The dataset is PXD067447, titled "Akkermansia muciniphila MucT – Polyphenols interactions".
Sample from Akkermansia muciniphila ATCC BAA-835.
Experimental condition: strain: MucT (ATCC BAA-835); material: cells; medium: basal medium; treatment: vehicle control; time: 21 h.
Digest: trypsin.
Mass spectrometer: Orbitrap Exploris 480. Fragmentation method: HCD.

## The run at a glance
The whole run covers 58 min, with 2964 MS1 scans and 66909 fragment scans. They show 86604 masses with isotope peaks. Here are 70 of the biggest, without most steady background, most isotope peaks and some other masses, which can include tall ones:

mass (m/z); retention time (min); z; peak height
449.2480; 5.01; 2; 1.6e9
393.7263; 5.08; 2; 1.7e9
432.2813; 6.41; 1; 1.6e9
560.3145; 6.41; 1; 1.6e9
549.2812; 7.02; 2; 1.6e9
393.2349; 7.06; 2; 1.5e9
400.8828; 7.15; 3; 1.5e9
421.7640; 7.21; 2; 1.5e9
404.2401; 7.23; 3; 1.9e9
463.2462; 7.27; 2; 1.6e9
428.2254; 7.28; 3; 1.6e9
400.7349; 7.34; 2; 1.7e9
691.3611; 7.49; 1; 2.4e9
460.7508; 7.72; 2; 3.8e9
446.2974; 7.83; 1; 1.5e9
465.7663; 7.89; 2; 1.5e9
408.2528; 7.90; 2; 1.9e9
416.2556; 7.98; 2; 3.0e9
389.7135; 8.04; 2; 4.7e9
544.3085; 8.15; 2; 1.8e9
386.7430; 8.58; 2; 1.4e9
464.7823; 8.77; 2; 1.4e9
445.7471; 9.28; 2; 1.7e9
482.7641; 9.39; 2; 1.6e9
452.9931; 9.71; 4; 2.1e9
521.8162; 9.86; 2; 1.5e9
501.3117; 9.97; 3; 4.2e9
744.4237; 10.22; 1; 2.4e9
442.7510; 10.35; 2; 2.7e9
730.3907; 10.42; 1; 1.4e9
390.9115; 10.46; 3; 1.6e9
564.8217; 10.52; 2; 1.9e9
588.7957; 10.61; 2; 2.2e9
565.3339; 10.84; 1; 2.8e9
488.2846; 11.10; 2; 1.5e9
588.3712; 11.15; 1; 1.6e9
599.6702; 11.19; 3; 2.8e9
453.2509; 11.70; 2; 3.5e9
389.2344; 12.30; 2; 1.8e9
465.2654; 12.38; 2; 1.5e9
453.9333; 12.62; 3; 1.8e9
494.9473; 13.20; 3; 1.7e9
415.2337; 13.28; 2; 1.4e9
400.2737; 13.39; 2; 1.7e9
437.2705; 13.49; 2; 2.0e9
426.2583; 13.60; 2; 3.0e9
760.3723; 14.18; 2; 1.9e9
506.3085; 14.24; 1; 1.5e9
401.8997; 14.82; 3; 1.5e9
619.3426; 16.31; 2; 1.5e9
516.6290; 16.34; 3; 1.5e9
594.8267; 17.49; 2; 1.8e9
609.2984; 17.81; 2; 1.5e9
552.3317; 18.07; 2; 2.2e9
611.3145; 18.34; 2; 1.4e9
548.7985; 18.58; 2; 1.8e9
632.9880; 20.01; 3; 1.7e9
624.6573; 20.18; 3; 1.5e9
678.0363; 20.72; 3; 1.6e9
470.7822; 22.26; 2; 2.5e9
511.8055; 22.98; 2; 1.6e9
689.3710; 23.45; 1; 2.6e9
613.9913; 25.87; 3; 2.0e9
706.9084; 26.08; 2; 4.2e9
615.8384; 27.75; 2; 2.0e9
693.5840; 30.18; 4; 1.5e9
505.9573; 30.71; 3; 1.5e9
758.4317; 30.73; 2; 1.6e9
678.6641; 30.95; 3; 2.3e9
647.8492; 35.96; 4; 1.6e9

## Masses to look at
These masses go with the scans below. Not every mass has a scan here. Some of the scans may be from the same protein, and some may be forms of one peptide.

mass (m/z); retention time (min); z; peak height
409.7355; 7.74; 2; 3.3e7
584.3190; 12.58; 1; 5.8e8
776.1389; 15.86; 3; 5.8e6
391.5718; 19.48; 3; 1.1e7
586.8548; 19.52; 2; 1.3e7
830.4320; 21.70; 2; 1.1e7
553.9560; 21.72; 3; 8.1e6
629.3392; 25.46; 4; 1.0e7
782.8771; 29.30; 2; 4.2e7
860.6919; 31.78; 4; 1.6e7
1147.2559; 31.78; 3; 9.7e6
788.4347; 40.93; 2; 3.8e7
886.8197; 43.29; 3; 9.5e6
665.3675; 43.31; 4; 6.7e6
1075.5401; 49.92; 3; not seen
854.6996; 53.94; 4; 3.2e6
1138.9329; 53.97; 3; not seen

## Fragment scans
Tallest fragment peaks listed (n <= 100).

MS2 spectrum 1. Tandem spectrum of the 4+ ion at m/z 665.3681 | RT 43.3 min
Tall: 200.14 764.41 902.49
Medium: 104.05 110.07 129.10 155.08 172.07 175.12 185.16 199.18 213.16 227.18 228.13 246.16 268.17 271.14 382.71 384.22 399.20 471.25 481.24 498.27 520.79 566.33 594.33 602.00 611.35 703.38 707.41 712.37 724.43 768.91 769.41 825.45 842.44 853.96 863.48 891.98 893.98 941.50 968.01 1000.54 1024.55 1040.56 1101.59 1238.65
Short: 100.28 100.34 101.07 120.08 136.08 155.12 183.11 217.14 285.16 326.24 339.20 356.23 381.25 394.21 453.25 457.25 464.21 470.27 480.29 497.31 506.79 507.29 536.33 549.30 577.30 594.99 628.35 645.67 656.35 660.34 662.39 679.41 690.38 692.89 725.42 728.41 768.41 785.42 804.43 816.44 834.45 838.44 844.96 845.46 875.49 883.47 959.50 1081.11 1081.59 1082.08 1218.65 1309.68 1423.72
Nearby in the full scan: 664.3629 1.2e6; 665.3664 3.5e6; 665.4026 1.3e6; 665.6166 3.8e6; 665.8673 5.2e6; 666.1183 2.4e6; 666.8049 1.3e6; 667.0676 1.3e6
Peak assignments: M immonium at 104.05 | H immonium at 110.07 | F immonium at 120.08 | int. PG at 155.08 | int. GN at 172.07 | y1 at 175.12 | int. VL-CO at 185.16 | int. LL-CO at 199.18 | a2 at 200.14 | int. VL at 213.16 | int. LL at 227.18 | b2 at 228.13 | int. PGL at 268.17 | int. GNV at 271.14 | b3 at 285.16 | int. VLL at 326.24 | int. PGLI at 381.25 | y6 2+ at 382.71 | int. LGNV at 384.22 | b4 at 399.20 | b5-NH3 at 481.24 | b5 at 498.27 | y4 at 536.33 | int. PGLINA at 566.33 | b6-NH3 at 594.33 | y16 3+ at 602.00 | b6 at 611.35 | y17 3+ at 645.67 | b7-NH3 at 707.41 | y12 2+ at 712.37 | b7 at 724.43 | y6 at 764.41 | y13 2+ at 768.91 | y13 2+ 13C at 769.41 | y14-H2O 2+ at 816.44 | y14 2+ at 825.45 | b8-NH3 at 838.44 | y15-H2O 2+ at 844.96 | y7-H2O at 845.46 | y15 2+ at 853.96 | y7 at 863.48 | y16-NH3 2+ at 893.98 | y16 2+ at 902.49 | y17-NH3 2+ at 959.50 | y17 2+ at 968.01 | y8 at 1000.54 | y18 2+ at 1024.55 | y9 at 1101.59 | y10 at 1238.65 | y11 at 1309.68 | y12 at 1423.72
Best match: NLGNVLLMPGLINAHTHVPMTFLR 99%
From: Amidohydrolase (Amuc_1688, B2UM62)

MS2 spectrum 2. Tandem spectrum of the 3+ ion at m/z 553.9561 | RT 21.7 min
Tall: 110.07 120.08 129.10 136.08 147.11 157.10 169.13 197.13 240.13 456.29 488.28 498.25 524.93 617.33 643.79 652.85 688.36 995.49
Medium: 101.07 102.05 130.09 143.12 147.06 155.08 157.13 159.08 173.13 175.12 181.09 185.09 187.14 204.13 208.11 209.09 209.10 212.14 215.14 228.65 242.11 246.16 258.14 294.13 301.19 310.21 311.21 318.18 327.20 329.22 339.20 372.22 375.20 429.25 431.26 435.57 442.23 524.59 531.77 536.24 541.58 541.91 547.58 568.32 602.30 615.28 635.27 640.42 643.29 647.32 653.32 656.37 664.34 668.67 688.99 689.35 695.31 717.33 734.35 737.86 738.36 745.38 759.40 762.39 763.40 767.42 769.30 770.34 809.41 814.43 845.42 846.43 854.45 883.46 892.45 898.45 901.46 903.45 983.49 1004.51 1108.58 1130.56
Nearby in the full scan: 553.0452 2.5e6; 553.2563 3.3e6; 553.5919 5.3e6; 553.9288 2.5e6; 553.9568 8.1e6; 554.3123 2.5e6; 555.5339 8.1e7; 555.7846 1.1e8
Peak assignments: E immonium at 102.05 | y1 at 175.12 | y2 at 246.16 | y3 at 375.20 | b9-H2O 2+ at 442.23 | y4 at 488.28 | y5 at 617.33 | b6 at 656.37 | y6 at 688.36 | y7 at 759.40 | b8 at 814.43 | y8 at 846.43 | b9-H2O at 883.46 | b9 at 901.46 | y9 at 903.45 | y10 at 1004.51
Best match: DGKILETGSAAELEAR 99%
From: Amidohydrolase (Amuc_1688, B2UM62)

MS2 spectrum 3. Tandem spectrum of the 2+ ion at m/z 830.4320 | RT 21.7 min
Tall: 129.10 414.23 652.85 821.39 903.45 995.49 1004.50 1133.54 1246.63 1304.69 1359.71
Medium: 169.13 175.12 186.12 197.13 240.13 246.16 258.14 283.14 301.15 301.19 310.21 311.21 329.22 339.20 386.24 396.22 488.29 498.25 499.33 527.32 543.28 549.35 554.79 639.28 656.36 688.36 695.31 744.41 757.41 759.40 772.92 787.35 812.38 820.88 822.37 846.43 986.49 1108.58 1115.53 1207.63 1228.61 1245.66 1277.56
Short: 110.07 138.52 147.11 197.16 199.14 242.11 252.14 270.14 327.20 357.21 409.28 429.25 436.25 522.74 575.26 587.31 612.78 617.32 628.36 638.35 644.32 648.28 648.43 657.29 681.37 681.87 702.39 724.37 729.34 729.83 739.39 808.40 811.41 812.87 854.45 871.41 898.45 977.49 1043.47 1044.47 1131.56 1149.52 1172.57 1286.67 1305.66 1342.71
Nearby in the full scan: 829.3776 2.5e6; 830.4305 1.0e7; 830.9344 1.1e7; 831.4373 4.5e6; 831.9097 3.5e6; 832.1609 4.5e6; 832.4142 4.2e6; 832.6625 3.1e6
The same neutral mass as scan 2, at another charge and at about the same time. Recurring here: that scan's y2, y4, y5, y6, y7, y8, y9 and y10.
Peak assignments: y1 at 175.12 | int. GK at 186.12 | y2 at 246.16 | b3-H2O at 283.14 | b3 at 301.15 | a4 at 386.24 | b4-H2O at 396.22 | b4 at 414.23 | y4 at 488.29 | a5 at 499.33 | b5 at 527.32 | y5 at 617.32 | a6 at 628.36 | b6-H2O at 638.35 | b6 at 656.36 | y6 at 688.36 | b7-H2O at 739.39 | y14 2+ at 744.41 | b7 at 757.41 | y7 at 759.40 | y15 2+ at 772.92 | y8 at 846.43 | y9 at 903.45 | y10-H2O at 986.49 | y10 at 1004.50 | y11-H2O at 1115.53 | y11 at 1133.54 | b12 at 1172.57 | y12-H2O at 1228.61 | y12 at 1246.63 | y13 at 1359.71
Best match: DGKILETGSAAELEAR 99%
From: Amidohydrolase (Amuc_1688, B2UM62)

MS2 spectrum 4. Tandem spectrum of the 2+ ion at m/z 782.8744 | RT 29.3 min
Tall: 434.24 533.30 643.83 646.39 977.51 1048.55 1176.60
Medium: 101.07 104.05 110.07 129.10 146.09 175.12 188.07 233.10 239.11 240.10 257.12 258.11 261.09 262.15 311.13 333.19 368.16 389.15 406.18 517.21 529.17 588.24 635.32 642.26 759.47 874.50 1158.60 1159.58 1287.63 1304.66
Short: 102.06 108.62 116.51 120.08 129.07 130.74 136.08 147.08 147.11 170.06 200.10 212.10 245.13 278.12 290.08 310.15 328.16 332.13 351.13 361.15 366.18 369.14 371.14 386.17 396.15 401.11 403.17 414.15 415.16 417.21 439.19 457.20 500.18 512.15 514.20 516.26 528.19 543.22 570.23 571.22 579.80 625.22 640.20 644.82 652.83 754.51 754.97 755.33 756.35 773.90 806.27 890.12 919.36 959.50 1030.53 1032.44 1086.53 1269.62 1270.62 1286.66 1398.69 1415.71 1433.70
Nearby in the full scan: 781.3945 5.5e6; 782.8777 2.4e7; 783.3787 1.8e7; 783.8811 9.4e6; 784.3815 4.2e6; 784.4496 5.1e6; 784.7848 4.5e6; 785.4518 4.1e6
Peak assignments: Q immonium at 101.07 | E immonium at 102.06 | M immonium at 104.05 | y1 at 175.12 | int. QA at 200.10 | a2 at 233.10 | int. EQ-H2O at 240.10 | y2-NH3 at 245.13 | int. QQ at 257.12 | int. EQ at 258.11 | b2 at 261.09 | y2 at 262.15 | int. ACD at 290.08 | int. QQA at 328.16 | int. CDL at 332.13 | y3 at 333.19 | a3 at 361.15 | int. EQQ-H2O at 368.16 | b3-H2O at 371.14 | int. EQQ at 386.17 | b3 at 389.15 | int. ACDL at 403.17 | y4-NH3 at 417.21 | y4 at 434.24 | int. EQQA at 457.20 | b4-NH3 at 500.18 | y10-NH3 2+ at 516.26 | b4 at 517.21 | y5 at 533.30 | b5-H2O at 570.23 | b5-NH3 at 571.22 | y11-H2O 2+ at 579.80 | b5 at 588.24 | y12-H2O 2+ at 643.83 | y6 at 646.39 | y12 2+ at 652.83 | y7 at 759.47 | y8 at 874.50 | b8 at 919.36 | y9-H2O at 959.50 | y9 at 977.51 | y10-H2O at 1030.53 | b9 at 1032.44 | y10 at 1048.55 | y11-H2O at 1158.60 | y11-NH3 at 1159.58 | y11 at 1176.60 | y12-H2O at 1286.66 | y12-NH3 at 1287.63 | y12 at 1304.66 | y13 at 1433.70
Best match: MEQQACDLLVTASR 99%
From: Amidohydrolase (Amuc_1688, B2UM62)

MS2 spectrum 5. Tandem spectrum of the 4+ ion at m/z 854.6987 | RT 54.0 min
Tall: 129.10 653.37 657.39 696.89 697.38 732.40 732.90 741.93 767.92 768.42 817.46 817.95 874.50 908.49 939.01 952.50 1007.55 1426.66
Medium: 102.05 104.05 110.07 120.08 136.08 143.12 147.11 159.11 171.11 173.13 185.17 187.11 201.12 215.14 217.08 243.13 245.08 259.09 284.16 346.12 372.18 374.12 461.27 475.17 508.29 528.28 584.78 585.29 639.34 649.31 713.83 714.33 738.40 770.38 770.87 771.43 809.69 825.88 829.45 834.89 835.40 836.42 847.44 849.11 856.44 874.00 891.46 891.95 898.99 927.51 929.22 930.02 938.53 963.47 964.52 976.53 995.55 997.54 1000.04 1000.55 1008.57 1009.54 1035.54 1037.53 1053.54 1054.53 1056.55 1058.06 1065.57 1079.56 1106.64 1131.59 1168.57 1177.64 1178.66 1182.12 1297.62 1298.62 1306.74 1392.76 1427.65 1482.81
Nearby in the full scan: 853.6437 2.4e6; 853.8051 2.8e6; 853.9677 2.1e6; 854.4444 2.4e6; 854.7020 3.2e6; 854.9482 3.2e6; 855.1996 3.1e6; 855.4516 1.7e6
Peak assignments: E immonium at 102.05 | M immonium at 104.05 | H immonium at 110.07 | y1-H2O at 129.10 | y1 at 147.11 | a2 at 159.11 | b2 at 187.11 | int. PVS at 284.16 | int. TDE at 346.12 | int. EEL at 372.18 | int. DEE at 374.12 | y4 at 461.27 | int. TDEE at 475.17 | b5 at 508.29 | b11 2+ at 584.78 | b6 at 639.34 | b12 2+ at 649.31 | y13 2+ at 653.37 | y6 at 657.39 | y14 2+ at 696.89 | y14 2+ 13C at 697.38 | b13 2+ at 713.83 | b13 2+ 13C at 714.33 | y15 2+ at 732.40 | y15 2+ 13C at 732.90 | b7 at 738.40 | y16 2+ at 767.92 | y16 2+ 13C at 768.42 | b14 2+ at 770.38 | y7 at 771.43 | y17 2+ at 817.46 | y17 2+ 13C at 817.95 | b15-H2O 2+ at 825.88 | b15 2+ at 834.89 | b15 2+ 13C at 835.40 | y18 2+ at 874.00 | y18 2+ 13C at 874.50 | y8-NH3 at 891.46 | y8 at 908.49 | y19-NH3 2+ at 930.02 | y19 2+ at 938.53 | b9 at 952.50 | y9 at 1007.55 | b10-H2O at 1035.54 | b10 at 1053.54 | y10 at 1106.64 | b11 at 1168.57 | b12 at 1297.62 | b12 13C at 1298.62 | y14 at 1392.76 | b13 at 1426.66
Best match: SVLAHMVDVTDEELELVAASGAAVVHNPVSNLK via the M+1 peak 95%
From: Amidohydrolase (Amuc_1688, B2UM62)

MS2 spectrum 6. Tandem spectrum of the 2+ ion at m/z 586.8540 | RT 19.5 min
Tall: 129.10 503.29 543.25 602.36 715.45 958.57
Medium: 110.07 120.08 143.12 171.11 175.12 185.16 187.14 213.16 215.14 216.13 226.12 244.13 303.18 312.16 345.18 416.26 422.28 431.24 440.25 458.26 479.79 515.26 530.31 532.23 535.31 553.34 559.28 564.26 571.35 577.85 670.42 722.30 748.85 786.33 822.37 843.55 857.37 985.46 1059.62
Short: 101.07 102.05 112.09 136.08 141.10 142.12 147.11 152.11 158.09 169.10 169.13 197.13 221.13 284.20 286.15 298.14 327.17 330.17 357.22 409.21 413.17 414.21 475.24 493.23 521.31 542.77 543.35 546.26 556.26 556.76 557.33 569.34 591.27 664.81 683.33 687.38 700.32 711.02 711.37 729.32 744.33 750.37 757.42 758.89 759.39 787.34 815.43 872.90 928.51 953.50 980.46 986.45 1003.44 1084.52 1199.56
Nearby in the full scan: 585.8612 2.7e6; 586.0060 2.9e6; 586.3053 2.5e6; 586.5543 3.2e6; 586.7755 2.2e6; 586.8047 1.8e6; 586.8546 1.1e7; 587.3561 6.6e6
Peak assignments: R-NH3 immonium at 112.09 | int. LG-CO at 143.12 | y1-NH3 at 158.09 | int. LG at 171.11 | y1 at 175.12 | int. IV-CO at 185.16 | a2 at 187.14 | b2-H2O at 197.13 | int. IV at 213.16 | b2 at 215.14 | int. DK-CO at 216.13 | int. DK at 244.13 | y3-NH3 at 286.15 | y3 at 303.18 | b3-H2O at 312.16 | int. TDK-H2O at 327.17 | b3 at 330.17 | int. TDK at 345.18 | int. DKI at 357.22 | y4 at 416.26 | y8 2+ at 422.28 | b4-H2O at 440.25 | b4 at 458.26 | y9 2+ at 479.79 | y5 at 503.29 | y10-H2O 2+ at 521.31 | y10 2+ at 530.31 | a5 at 543.35 | b5-H2O at 553.34 | b5 at 571.35 | parent-H2O 2+ at 577.85 | y6 at 602.36 | b6 at 670.42 | y7 at 715.45 | y8 at 843.55 | y9 at 958.57 | y10 at 1059.62
Best match: LTDKIVSLGAR 99%
From: Amidohydrolase (Amuc_1688, B2UM62)

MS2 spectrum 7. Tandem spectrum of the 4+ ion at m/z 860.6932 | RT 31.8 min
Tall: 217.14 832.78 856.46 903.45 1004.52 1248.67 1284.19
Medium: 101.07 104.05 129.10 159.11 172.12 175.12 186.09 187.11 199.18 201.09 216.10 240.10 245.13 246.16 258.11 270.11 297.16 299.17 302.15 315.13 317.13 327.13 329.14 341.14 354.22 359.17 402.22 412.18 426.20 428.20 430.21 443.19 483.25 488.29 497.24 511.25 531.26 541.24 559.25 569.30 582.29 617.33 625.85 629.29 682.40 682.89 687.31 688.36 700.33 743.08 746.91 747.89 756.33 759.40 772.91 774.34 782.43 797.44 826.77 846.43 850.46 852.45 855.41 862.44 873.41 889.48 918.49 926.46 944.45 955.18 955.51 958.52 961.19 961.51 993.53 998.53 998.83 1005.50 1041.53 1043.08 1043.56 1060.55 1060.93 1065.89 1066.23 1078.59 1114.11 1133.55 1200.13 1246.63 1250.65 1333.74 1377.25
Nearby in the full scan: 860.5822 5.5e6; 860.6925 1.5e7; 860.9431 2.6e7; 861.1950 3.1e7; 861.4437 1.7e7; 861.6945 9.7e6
Against scan 3, the neutral mass is about 1779.89 Da heavier. The peaks in common include that scan's y6, y7, y8, y9, y10, y11, y12 and y15 2+.
Peak assignments: Q immonium at 101.07 | M immonium at 104.05 | int. SV-CO at 159.11 | y1 at 175.12 | int. GGA at 186.09 | int. SV at 187.11 | int. AE at 201.09 | int. QS at 216.10 | a2 at 217.14 | int. EQ-H2O at 240.10 | b2 at 245.13 | y2 at 246.16 | int. EQ at 258.11 | int. PGD at 270.11 | int. LGGA at 299.17 | b3 at 302.15 | int. GGAE at 315.13 | int. AEQ at 329.14 | b4 at 359.17 | a5 at 402.22 | int. PGDAA at 412.18 | b5 at 430.21 | y4 at 488.29 | int. PGDAAV at 511.25 | a6 at 531.26 | b6-H2O at 541.24 | b6 at 559.25 | y5 at 617.33 | b7 at 687.31 | y6 at 688.36 | y22 3+ at 743.08 | b8-H2O at 756.33 | y7 at 759.40 | y15 2+ at 772.91 | b8 at 774.34 | y25 3+ at 832.78 | y8 at 846.43 | b9-H2O at 855.41 | y26 3+ at 856.46 | b9 at 873.41 | y27 3+ at 889.48 | y9 at 903.45 | y28 3+ at 918.49 | b10-H2O at 926.46 | b10 at 944.45 | y29 3+ at 961.19 | y19 2+ at 993.53 | y10 at 1004.52 | y20 2+ at 1043.08 | y33 3+ at 1065.89 | y33 3+ 13C at 1066.23 | y21 2+ at 1078.59 | y22 2+ at 1114.11 | y11 at 1133.55 | y24 2+ at 1200.13 | y12 at 1246.63 | y25 2+ at 1248.67 | y26 2+ at 1284.19 | y28 2+ at 1377.25
Best match: MLGGAEQSVAPGDAAVAVRDGKILETGSAAELEAR 99%
From: Amidohydrolase (Amuc_1688, B2UM62)

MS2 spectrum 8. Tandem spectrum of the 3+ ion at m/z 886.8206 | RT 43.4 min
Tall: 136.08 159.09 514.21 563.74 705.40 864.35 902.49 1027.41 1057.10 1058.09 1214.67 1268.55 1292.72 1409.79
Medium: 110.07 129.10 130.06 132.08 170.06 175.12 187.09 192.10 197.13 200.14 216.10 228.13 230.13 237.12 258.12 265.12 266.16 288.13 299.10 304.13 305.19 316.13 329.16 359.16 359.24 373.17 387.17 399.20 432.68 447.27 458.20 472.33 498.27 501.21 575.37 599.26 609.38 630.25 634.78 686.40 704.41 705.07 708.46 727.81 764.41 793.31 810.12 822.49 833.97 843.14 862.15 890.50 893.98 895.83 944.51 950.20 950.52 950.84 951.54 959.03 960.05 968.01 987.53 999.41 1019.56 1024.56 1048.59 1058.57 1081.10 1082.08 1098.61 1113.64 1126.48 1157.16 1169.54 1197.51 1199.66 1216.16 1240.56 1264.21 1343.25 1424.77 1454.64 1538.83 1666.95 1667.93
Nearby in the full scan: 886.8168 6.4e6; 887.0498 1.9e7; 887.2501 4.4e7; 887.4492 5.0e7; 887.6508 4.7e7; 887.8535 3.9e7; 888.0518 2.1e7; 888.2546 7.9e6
The same neutral mass as scan 1, at another charge and at about the same time. Shared peaks include scan 1's b2, b4, b5, y1, y6, y16 2+, y17 2+ and y18 2+.
Peak assignments: H immonium at 110.07 | y1 at 175.12 | a2 at 200.14 | b2 at 228.13 | b4 at 399.20 | b5 at 498.27 | y6 at 764.41 | y16-NH3 2+ at 893.98 | y16 2+ at 902.49 | y17 2+ at 968.01 | b19-H2O 2+ at 987.53 | y18 2+ at 1024.56 | y19 2+ at 1081.10 | y22 2+ at 1216.16 | y23-NH3 2+ at 1264.21
Best match: NLGNVLLMPGLINAHTHVPMTFLR 90%
From: Amidohydrolase (Amuc_1688, B2UM62)
Another precursor seems to contribute: RNDDEYAYVAAWEYTGVDSLPVLHKEPLTFENVHLAIR (5+, m/z 887.05): y3 at 359.24 | y4 at 472.33 | b4 at 501.21 | y5 at 609.38 | b5 at 630.25 | b6 at 793.31 | y7 at 822.49 | b7 at 864.35 | y8 at 951.54 | b8 at 1027.41 | y9 at 1098.61 | b9 at 1126.48 | b10 at 1197.51 | y10 at 1199.66 | b11 at 1268.55 | y12 at 1409.79 | b12 at 1454.64 | y13 at 1538.83

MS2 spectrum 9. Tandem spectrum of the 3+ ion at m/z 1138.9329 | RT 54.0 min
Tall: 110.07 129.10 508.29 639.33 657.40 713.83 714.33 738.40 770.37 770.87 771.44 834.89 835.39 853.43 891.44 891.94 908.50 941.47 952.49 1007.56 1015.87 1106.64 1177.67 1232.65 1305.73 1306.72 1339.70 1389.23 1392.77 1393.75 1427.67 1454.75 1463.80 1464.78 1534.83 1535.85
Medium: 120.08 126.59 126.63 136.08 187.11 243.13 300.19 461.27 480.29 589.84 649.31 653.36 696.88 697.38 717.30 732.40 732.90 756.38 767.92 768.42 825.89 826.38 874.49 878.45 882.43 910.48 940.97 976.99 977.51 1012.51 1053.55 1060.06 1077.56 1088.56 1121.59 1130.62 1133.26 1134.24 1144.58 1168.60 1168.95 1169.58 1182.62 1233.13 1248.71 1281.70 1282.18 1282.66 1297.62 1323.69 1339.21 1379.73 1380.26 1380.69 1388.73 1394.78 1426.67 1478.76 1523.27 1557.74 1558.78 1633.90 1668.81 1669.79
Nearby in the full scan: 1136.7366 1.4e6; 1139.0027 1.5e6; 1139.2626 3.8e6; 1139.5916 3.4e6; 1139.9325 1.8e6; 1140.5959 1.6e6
Peak assignments: H immonium at 110.07 | y1-H2O at 129.10 | b2 at 187.11 | int. EL at 243.13 | b3 at 300.19 | y4 at 461.27 | a5 at 480.29 | b5 at 508.29 | b6 at 639.33 | b12 2+ at 649.31 | y13 2+ at 653.36 | y6 at 657.40 | y14 2+ at 696.88 | y14 2+ 13C at 697.38 | b13 2+ at 713.83 | b13 2+ 13C at 714.33 | y15 2+ at 732.40 | y15 2+ 13C at 732.90 | b7 at 738.40 | y16 2+ at 767.92 | y16 2+ 13C at 768.42 | b14 2+ at 770.37 | b14 2+ 13C at 770.87 | y7 at 771.44 | b15-H2O 2+ at 825.89 | b15 2+ at 834.89 | b15 2+ 13C at 835.39 | b8 at 853.43 | b16-H2O 2+ at 882.43 | b16 2+ at 891.44 | b16 2+ 13C at 891.94 | y8 at 908.50 | b17 2+ at 940.97 | b17 2+ 13C at 941.47 | b9 at 952.49 | y9 at 1007.56 | b10 at 1053.55 | y10 at 1106.64 | parent-NH3 3+ at 1133.26 | y11 at 1177.67 | y12 at 1248.71 | b12 at 1297.62 | y13 at 1305.73 | y26 2+ at 1339.21 | y27-H2O 2+ at 1379.73 | y27 2+ at 1388.73 | y27 2+ 13C at 1389.23 | y14 at 1392.77 | b13 at 1426.67 | b13 13C at 1427.67 | y15 at 1463.80 | y16 at 1534.83 | y17 at 1633.90
Best match: SVLAHMVDVTDEELELVAASGAAVVHNPVSNLK 90%
From: Amidohydrolase (Amuc_1688, B2UM62)

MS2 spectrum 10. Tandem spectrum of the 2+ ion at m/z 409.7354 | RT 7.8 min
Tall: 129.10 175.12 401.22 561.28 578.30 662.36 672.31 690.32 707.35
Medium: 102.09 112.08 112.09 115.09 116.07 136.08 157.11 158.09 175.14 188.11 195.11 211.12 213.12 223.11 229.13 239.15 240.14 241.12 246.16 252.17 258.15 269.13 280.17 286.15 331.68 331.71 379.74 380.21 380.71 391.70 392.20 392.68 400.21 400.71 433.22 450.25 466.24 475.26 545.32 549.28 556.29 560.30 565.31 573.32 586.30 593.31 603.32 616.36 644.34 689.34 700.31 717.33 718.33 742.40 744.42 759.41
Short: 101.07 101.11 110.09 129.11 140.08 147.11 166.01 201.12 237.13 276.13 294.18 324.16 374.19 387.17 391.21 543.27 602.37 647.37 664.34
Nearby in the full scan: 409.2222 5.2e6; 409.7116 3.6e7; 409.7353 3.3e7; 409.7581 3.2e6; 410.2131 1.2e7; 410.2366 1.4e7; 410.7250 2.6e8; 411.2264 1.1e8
Peak assignments: R-NH3 immonium at 112.09 | a1 at 129.11 | Y immonium at 136.08 | y1-H2O at 157.11 | y1-NH3 at 158.09 | y1 at 175.12 | y2-NH3 at 229.13 | b2-NH3 at 237.13 | y2 at 246.16 | y6 2+ at 331.68 | y3-NH3 at 392.20 | parent-NH3 2+ at 401.22 | y4 at 466.24 | a5 at 545.32 | b5-NH3 at 556.29 | y5 at 565.31 | b5 at 573.32 | a6 at 616.36 | b6 at 644.34 | y6 at 662.36
Best match: RPVGYAR 98%
From: Amidohydrolase (Amuc_1688, B2UM62)

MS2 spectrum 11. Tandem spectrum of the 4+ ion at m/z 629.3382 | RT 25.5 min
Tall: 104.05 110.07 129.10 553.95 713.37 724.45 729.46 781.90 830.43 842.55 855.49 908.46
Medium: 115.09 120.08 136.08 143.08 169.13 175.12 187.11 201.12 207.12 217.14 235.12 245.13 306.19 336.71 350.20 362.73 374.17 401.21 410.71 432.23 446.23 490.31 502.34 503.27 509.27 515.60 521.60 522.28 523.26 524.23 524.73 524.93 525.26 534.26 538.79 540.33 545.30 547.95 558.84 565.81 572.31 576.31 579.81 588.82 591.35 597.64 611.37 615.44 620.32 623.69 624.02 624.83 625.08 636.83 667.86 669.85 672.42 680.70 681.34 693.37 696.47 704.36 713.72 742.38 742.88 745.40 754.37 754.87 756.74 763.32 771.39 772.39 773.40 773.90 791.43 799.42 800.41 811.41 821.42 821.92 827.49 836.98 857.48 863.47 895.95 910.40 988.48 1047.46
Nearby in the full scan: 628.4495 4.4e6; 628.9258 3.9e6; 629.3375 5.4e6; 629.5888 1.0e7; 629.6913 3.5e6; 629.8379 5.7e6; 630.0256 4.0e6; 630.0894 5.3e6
Peak assignments: M immonium at 104.05 | H immonium at 110.07 | Y immonium at 136.08 | y1 at 175.12 | int. SV at 187.11 | int. PH-CO at 207.12 | int. LM-CO at 217.14 | int. PH at 235.12 | int. LM at 245.13 | b6 2+ at 306.19 | y5 2+ at 336.71 | b7 2+ at 362.73 | y13 3+ at 521.60 | y9 2+ at 538.79 | b5 at 540.33 | b10 2+ at 545.30 | y14 3+ at 553.95 | b11 2+ at 588.82 | y15 3+ at 597.64 | b6 at 611.37 | y10 2+ at 620.32 | parent-H2O 4+ at 624.83 | parent-NH3 4+ at 625.08 | y11 2+ at 669.85 | y12-H2O 2+ at 704.36 | y12 2+ at 713.37 | b7 at 724.45 | y13 2+ at 781.90 | y14-H2O 2+ at 821.42 | y14-NH3 2+ at 821.92 | a8 at 827.49 | y14 2+ at 830.43 | b8 at 855.49 | y15 2+ at 895.95
Best match: GRVQVALMPHSVYTTSDEVLRR 99%
From: Amidohydrolase (Amuc_1688, B2UM62)
Another precursor seems to contribute: DVGLRTEHHLNLLTIR (3+, m/z 629.69): y4 at 502.34 | y6 at 729.46 | b7 at 771.39 | y7 at 842.55 | b8 at 908.46

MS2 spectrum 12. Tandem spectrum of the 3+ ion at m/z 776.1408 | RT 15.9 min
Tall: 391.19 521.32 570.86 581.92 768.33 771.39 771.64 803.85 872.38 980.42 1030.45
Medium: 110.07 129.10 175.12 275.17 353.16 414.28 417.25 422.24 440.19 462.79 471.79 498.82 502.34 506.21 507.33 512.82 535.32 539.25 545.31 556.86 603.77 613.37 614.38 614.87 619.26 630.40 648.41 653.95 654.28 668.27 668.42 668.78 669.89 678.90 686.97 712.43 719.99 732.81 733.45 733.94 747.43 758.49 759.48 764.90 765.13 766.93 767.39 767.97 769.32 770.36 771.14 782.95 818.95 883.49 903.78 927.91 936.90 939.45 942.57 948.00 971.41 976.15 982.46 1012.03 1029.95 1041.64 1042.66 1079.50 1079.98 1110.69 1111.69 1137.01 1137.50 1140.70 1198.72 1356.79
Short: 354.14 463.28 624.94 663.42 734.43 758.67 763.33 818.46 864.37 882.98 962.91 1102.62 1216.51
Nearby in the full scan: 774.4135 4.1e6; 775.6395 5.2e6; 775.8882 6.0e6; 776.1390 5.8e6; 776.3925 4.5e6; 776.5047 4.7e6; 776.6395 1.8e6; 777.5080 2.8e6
Peak assignments: nothing assigned
Best match: not identified

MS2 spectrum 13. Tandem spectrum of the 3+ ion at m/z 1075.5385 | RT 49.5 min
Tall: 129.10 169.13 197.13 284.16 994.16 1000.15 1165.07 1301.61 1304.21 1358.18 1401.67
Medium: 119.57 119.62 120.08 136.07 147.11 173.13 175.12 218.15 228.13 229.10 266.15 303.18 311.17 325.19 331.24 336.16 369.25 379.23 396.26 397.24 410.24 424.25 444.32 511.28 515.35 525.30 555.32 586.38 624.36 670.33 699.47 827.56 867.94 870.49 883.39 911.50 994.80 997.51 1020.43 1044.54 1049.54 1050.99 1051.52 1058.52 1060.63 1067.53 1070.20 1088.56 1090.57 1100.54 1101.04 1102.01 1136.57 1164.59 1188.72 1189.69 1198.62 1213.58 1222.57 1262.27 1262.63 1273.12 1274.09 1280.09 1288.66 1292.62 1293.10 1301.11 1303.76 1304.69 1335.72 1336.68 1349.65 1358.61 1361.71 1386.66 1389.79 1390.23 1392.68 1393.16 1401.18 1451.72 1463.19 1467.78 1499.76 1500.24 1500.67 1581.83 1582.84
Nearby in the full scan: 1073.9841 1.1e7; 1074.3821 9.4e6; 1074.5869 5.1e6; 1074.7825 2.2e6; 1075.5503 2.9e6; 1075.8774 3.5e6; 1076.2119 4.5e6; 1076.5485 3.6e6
Peak assignments: F immonium at 120.08 | y1-H2O at 129.10 | y1 at 147.11 | y2 at 218.15 | b3 at 228.13 | b4 at 325.19 | y3 at 331.24 | a5 at 396.26 | b5 at 424.25 | y4 at 444.32 | b6 at 511.28 | y5 at 515.35 | y6 at 586.38 | b7 at 624.36 | y7 at 699.47 | y8 at 827.56 | y20 2+ at 1100.54 | y20 2+ 13C at 1101.04 | y22 2+ at 1164.59 | y11 at 1188.72 | y23-NH3 2+ at 1213.58 | y25-NH3 2+ at 1292.62 | y25 2+ at 1301.11 | y27-NH3 2+ at 1392.68 | y27 2+ at 1401.18 | y14 at 1581.83 | y14 13C at 1582.84
Best match: AGVPVSLGTDGACSNNSLDMFETMKLAAILAK 99%
From: Amidohydrolase (Amuc_1688, B2UM62)

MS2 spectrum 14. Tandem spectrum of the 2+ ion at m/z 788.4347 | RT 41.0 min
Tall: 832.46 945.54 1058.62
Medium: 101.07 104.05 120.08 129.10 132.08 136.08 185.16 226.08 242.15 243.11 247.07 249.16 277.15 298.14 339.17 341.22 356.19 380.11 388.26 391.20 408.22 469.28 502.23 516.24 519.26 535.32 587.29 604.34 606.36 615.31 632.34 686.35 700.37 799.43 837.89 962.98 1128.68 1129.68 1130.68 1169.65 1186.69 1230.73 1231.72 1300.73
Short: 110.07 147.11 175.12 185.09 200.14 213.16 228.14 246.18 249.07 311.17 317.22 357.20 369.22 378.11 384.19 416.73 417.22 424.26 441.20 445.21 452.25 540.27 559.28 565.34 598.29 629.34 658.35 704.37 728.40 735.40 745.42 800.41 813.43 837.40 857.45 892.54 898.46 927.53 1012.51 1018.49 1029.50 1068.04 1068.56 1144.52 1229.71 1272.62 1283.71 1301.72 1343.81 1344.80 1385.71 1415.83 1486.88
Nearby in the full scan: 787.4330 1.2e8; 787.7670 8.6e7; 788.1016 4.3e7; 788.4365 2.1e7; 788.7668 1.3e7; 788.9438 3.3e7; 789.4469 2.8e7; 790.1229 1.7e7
Peak assignments: nothing assigned
Best match: unassigned

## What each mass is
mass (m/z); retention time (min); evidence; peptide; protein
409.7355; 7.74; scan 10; RPVGYAR; Amidohydrolase (B2UM62)
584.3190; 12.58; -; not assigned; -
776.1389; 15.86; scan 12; not assigned; -
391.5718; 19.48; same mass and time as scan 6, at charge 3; LTDKIVSLGAR; Amidohydrolase (B2UM62)
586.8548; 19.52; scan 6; LTDKIVSLGAR; Amidohydrolase (B2UM62)
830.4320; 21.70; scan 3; DGKILETGSAAELEAR; Amidohydrolase (B2UM62)
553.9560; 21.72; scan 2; DGKILETGSAAELEAR; Amidohydrolase (B2UM62)
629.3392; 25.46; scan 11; GRVQVALMPHSVYTTSDEVLRR; Amidohydrolase (B2UM62)
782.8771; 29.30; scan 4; MEQQACDLLVTASR; Amidohydrolase (B2UM62)
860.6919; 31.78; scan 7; MLGGAEQSVAPGDAAVAVRDGKILETGSAAELEAR; Amidohydrolase (B2UM62)
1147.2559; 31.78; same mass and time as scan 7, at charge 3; MLGGAEQSVAPGDAAVAVRDGKILETGSAAELEAR; Amidohydrolase (B2UM62)
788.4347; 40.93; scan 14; not assigned; -
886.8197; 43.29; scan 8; NLGNVLLMPGLINAHTHVPMTFLR; Amidohydrolase (B2UM62)
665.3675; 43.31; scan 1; NLGNVLLMPGLINAHTHVPMTFLR; Amidohydrolase (B2UM62)
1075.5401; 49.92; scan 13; AGVPVSLGTDGACSNNSLDMFETMKLAAILAK; Amidohydrolase (B2UM62)
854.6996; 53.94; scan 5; SVLAHMVDVTDEELELVAASGAAVVHNPVSNLK via the M+1 peak; Amidohydrolase (B2UM62)
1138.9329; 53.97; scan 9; SVLAHMVDVTDEELELVAASGAAVVHNPVSNLK; Amidohydrolase (B2UM62)

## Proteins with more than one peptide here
- Scans 1, 2, 3, 4, 5, 6, 7, 8, 9, 10, 11 and 13: 9 peptides of Amidohydrolase (Amuc_1688, B2UM62). These scans cover residues 1-49, 57-80, 103-113, 183-204, 238-244, 253-285 and 299-330 of its 440 residues.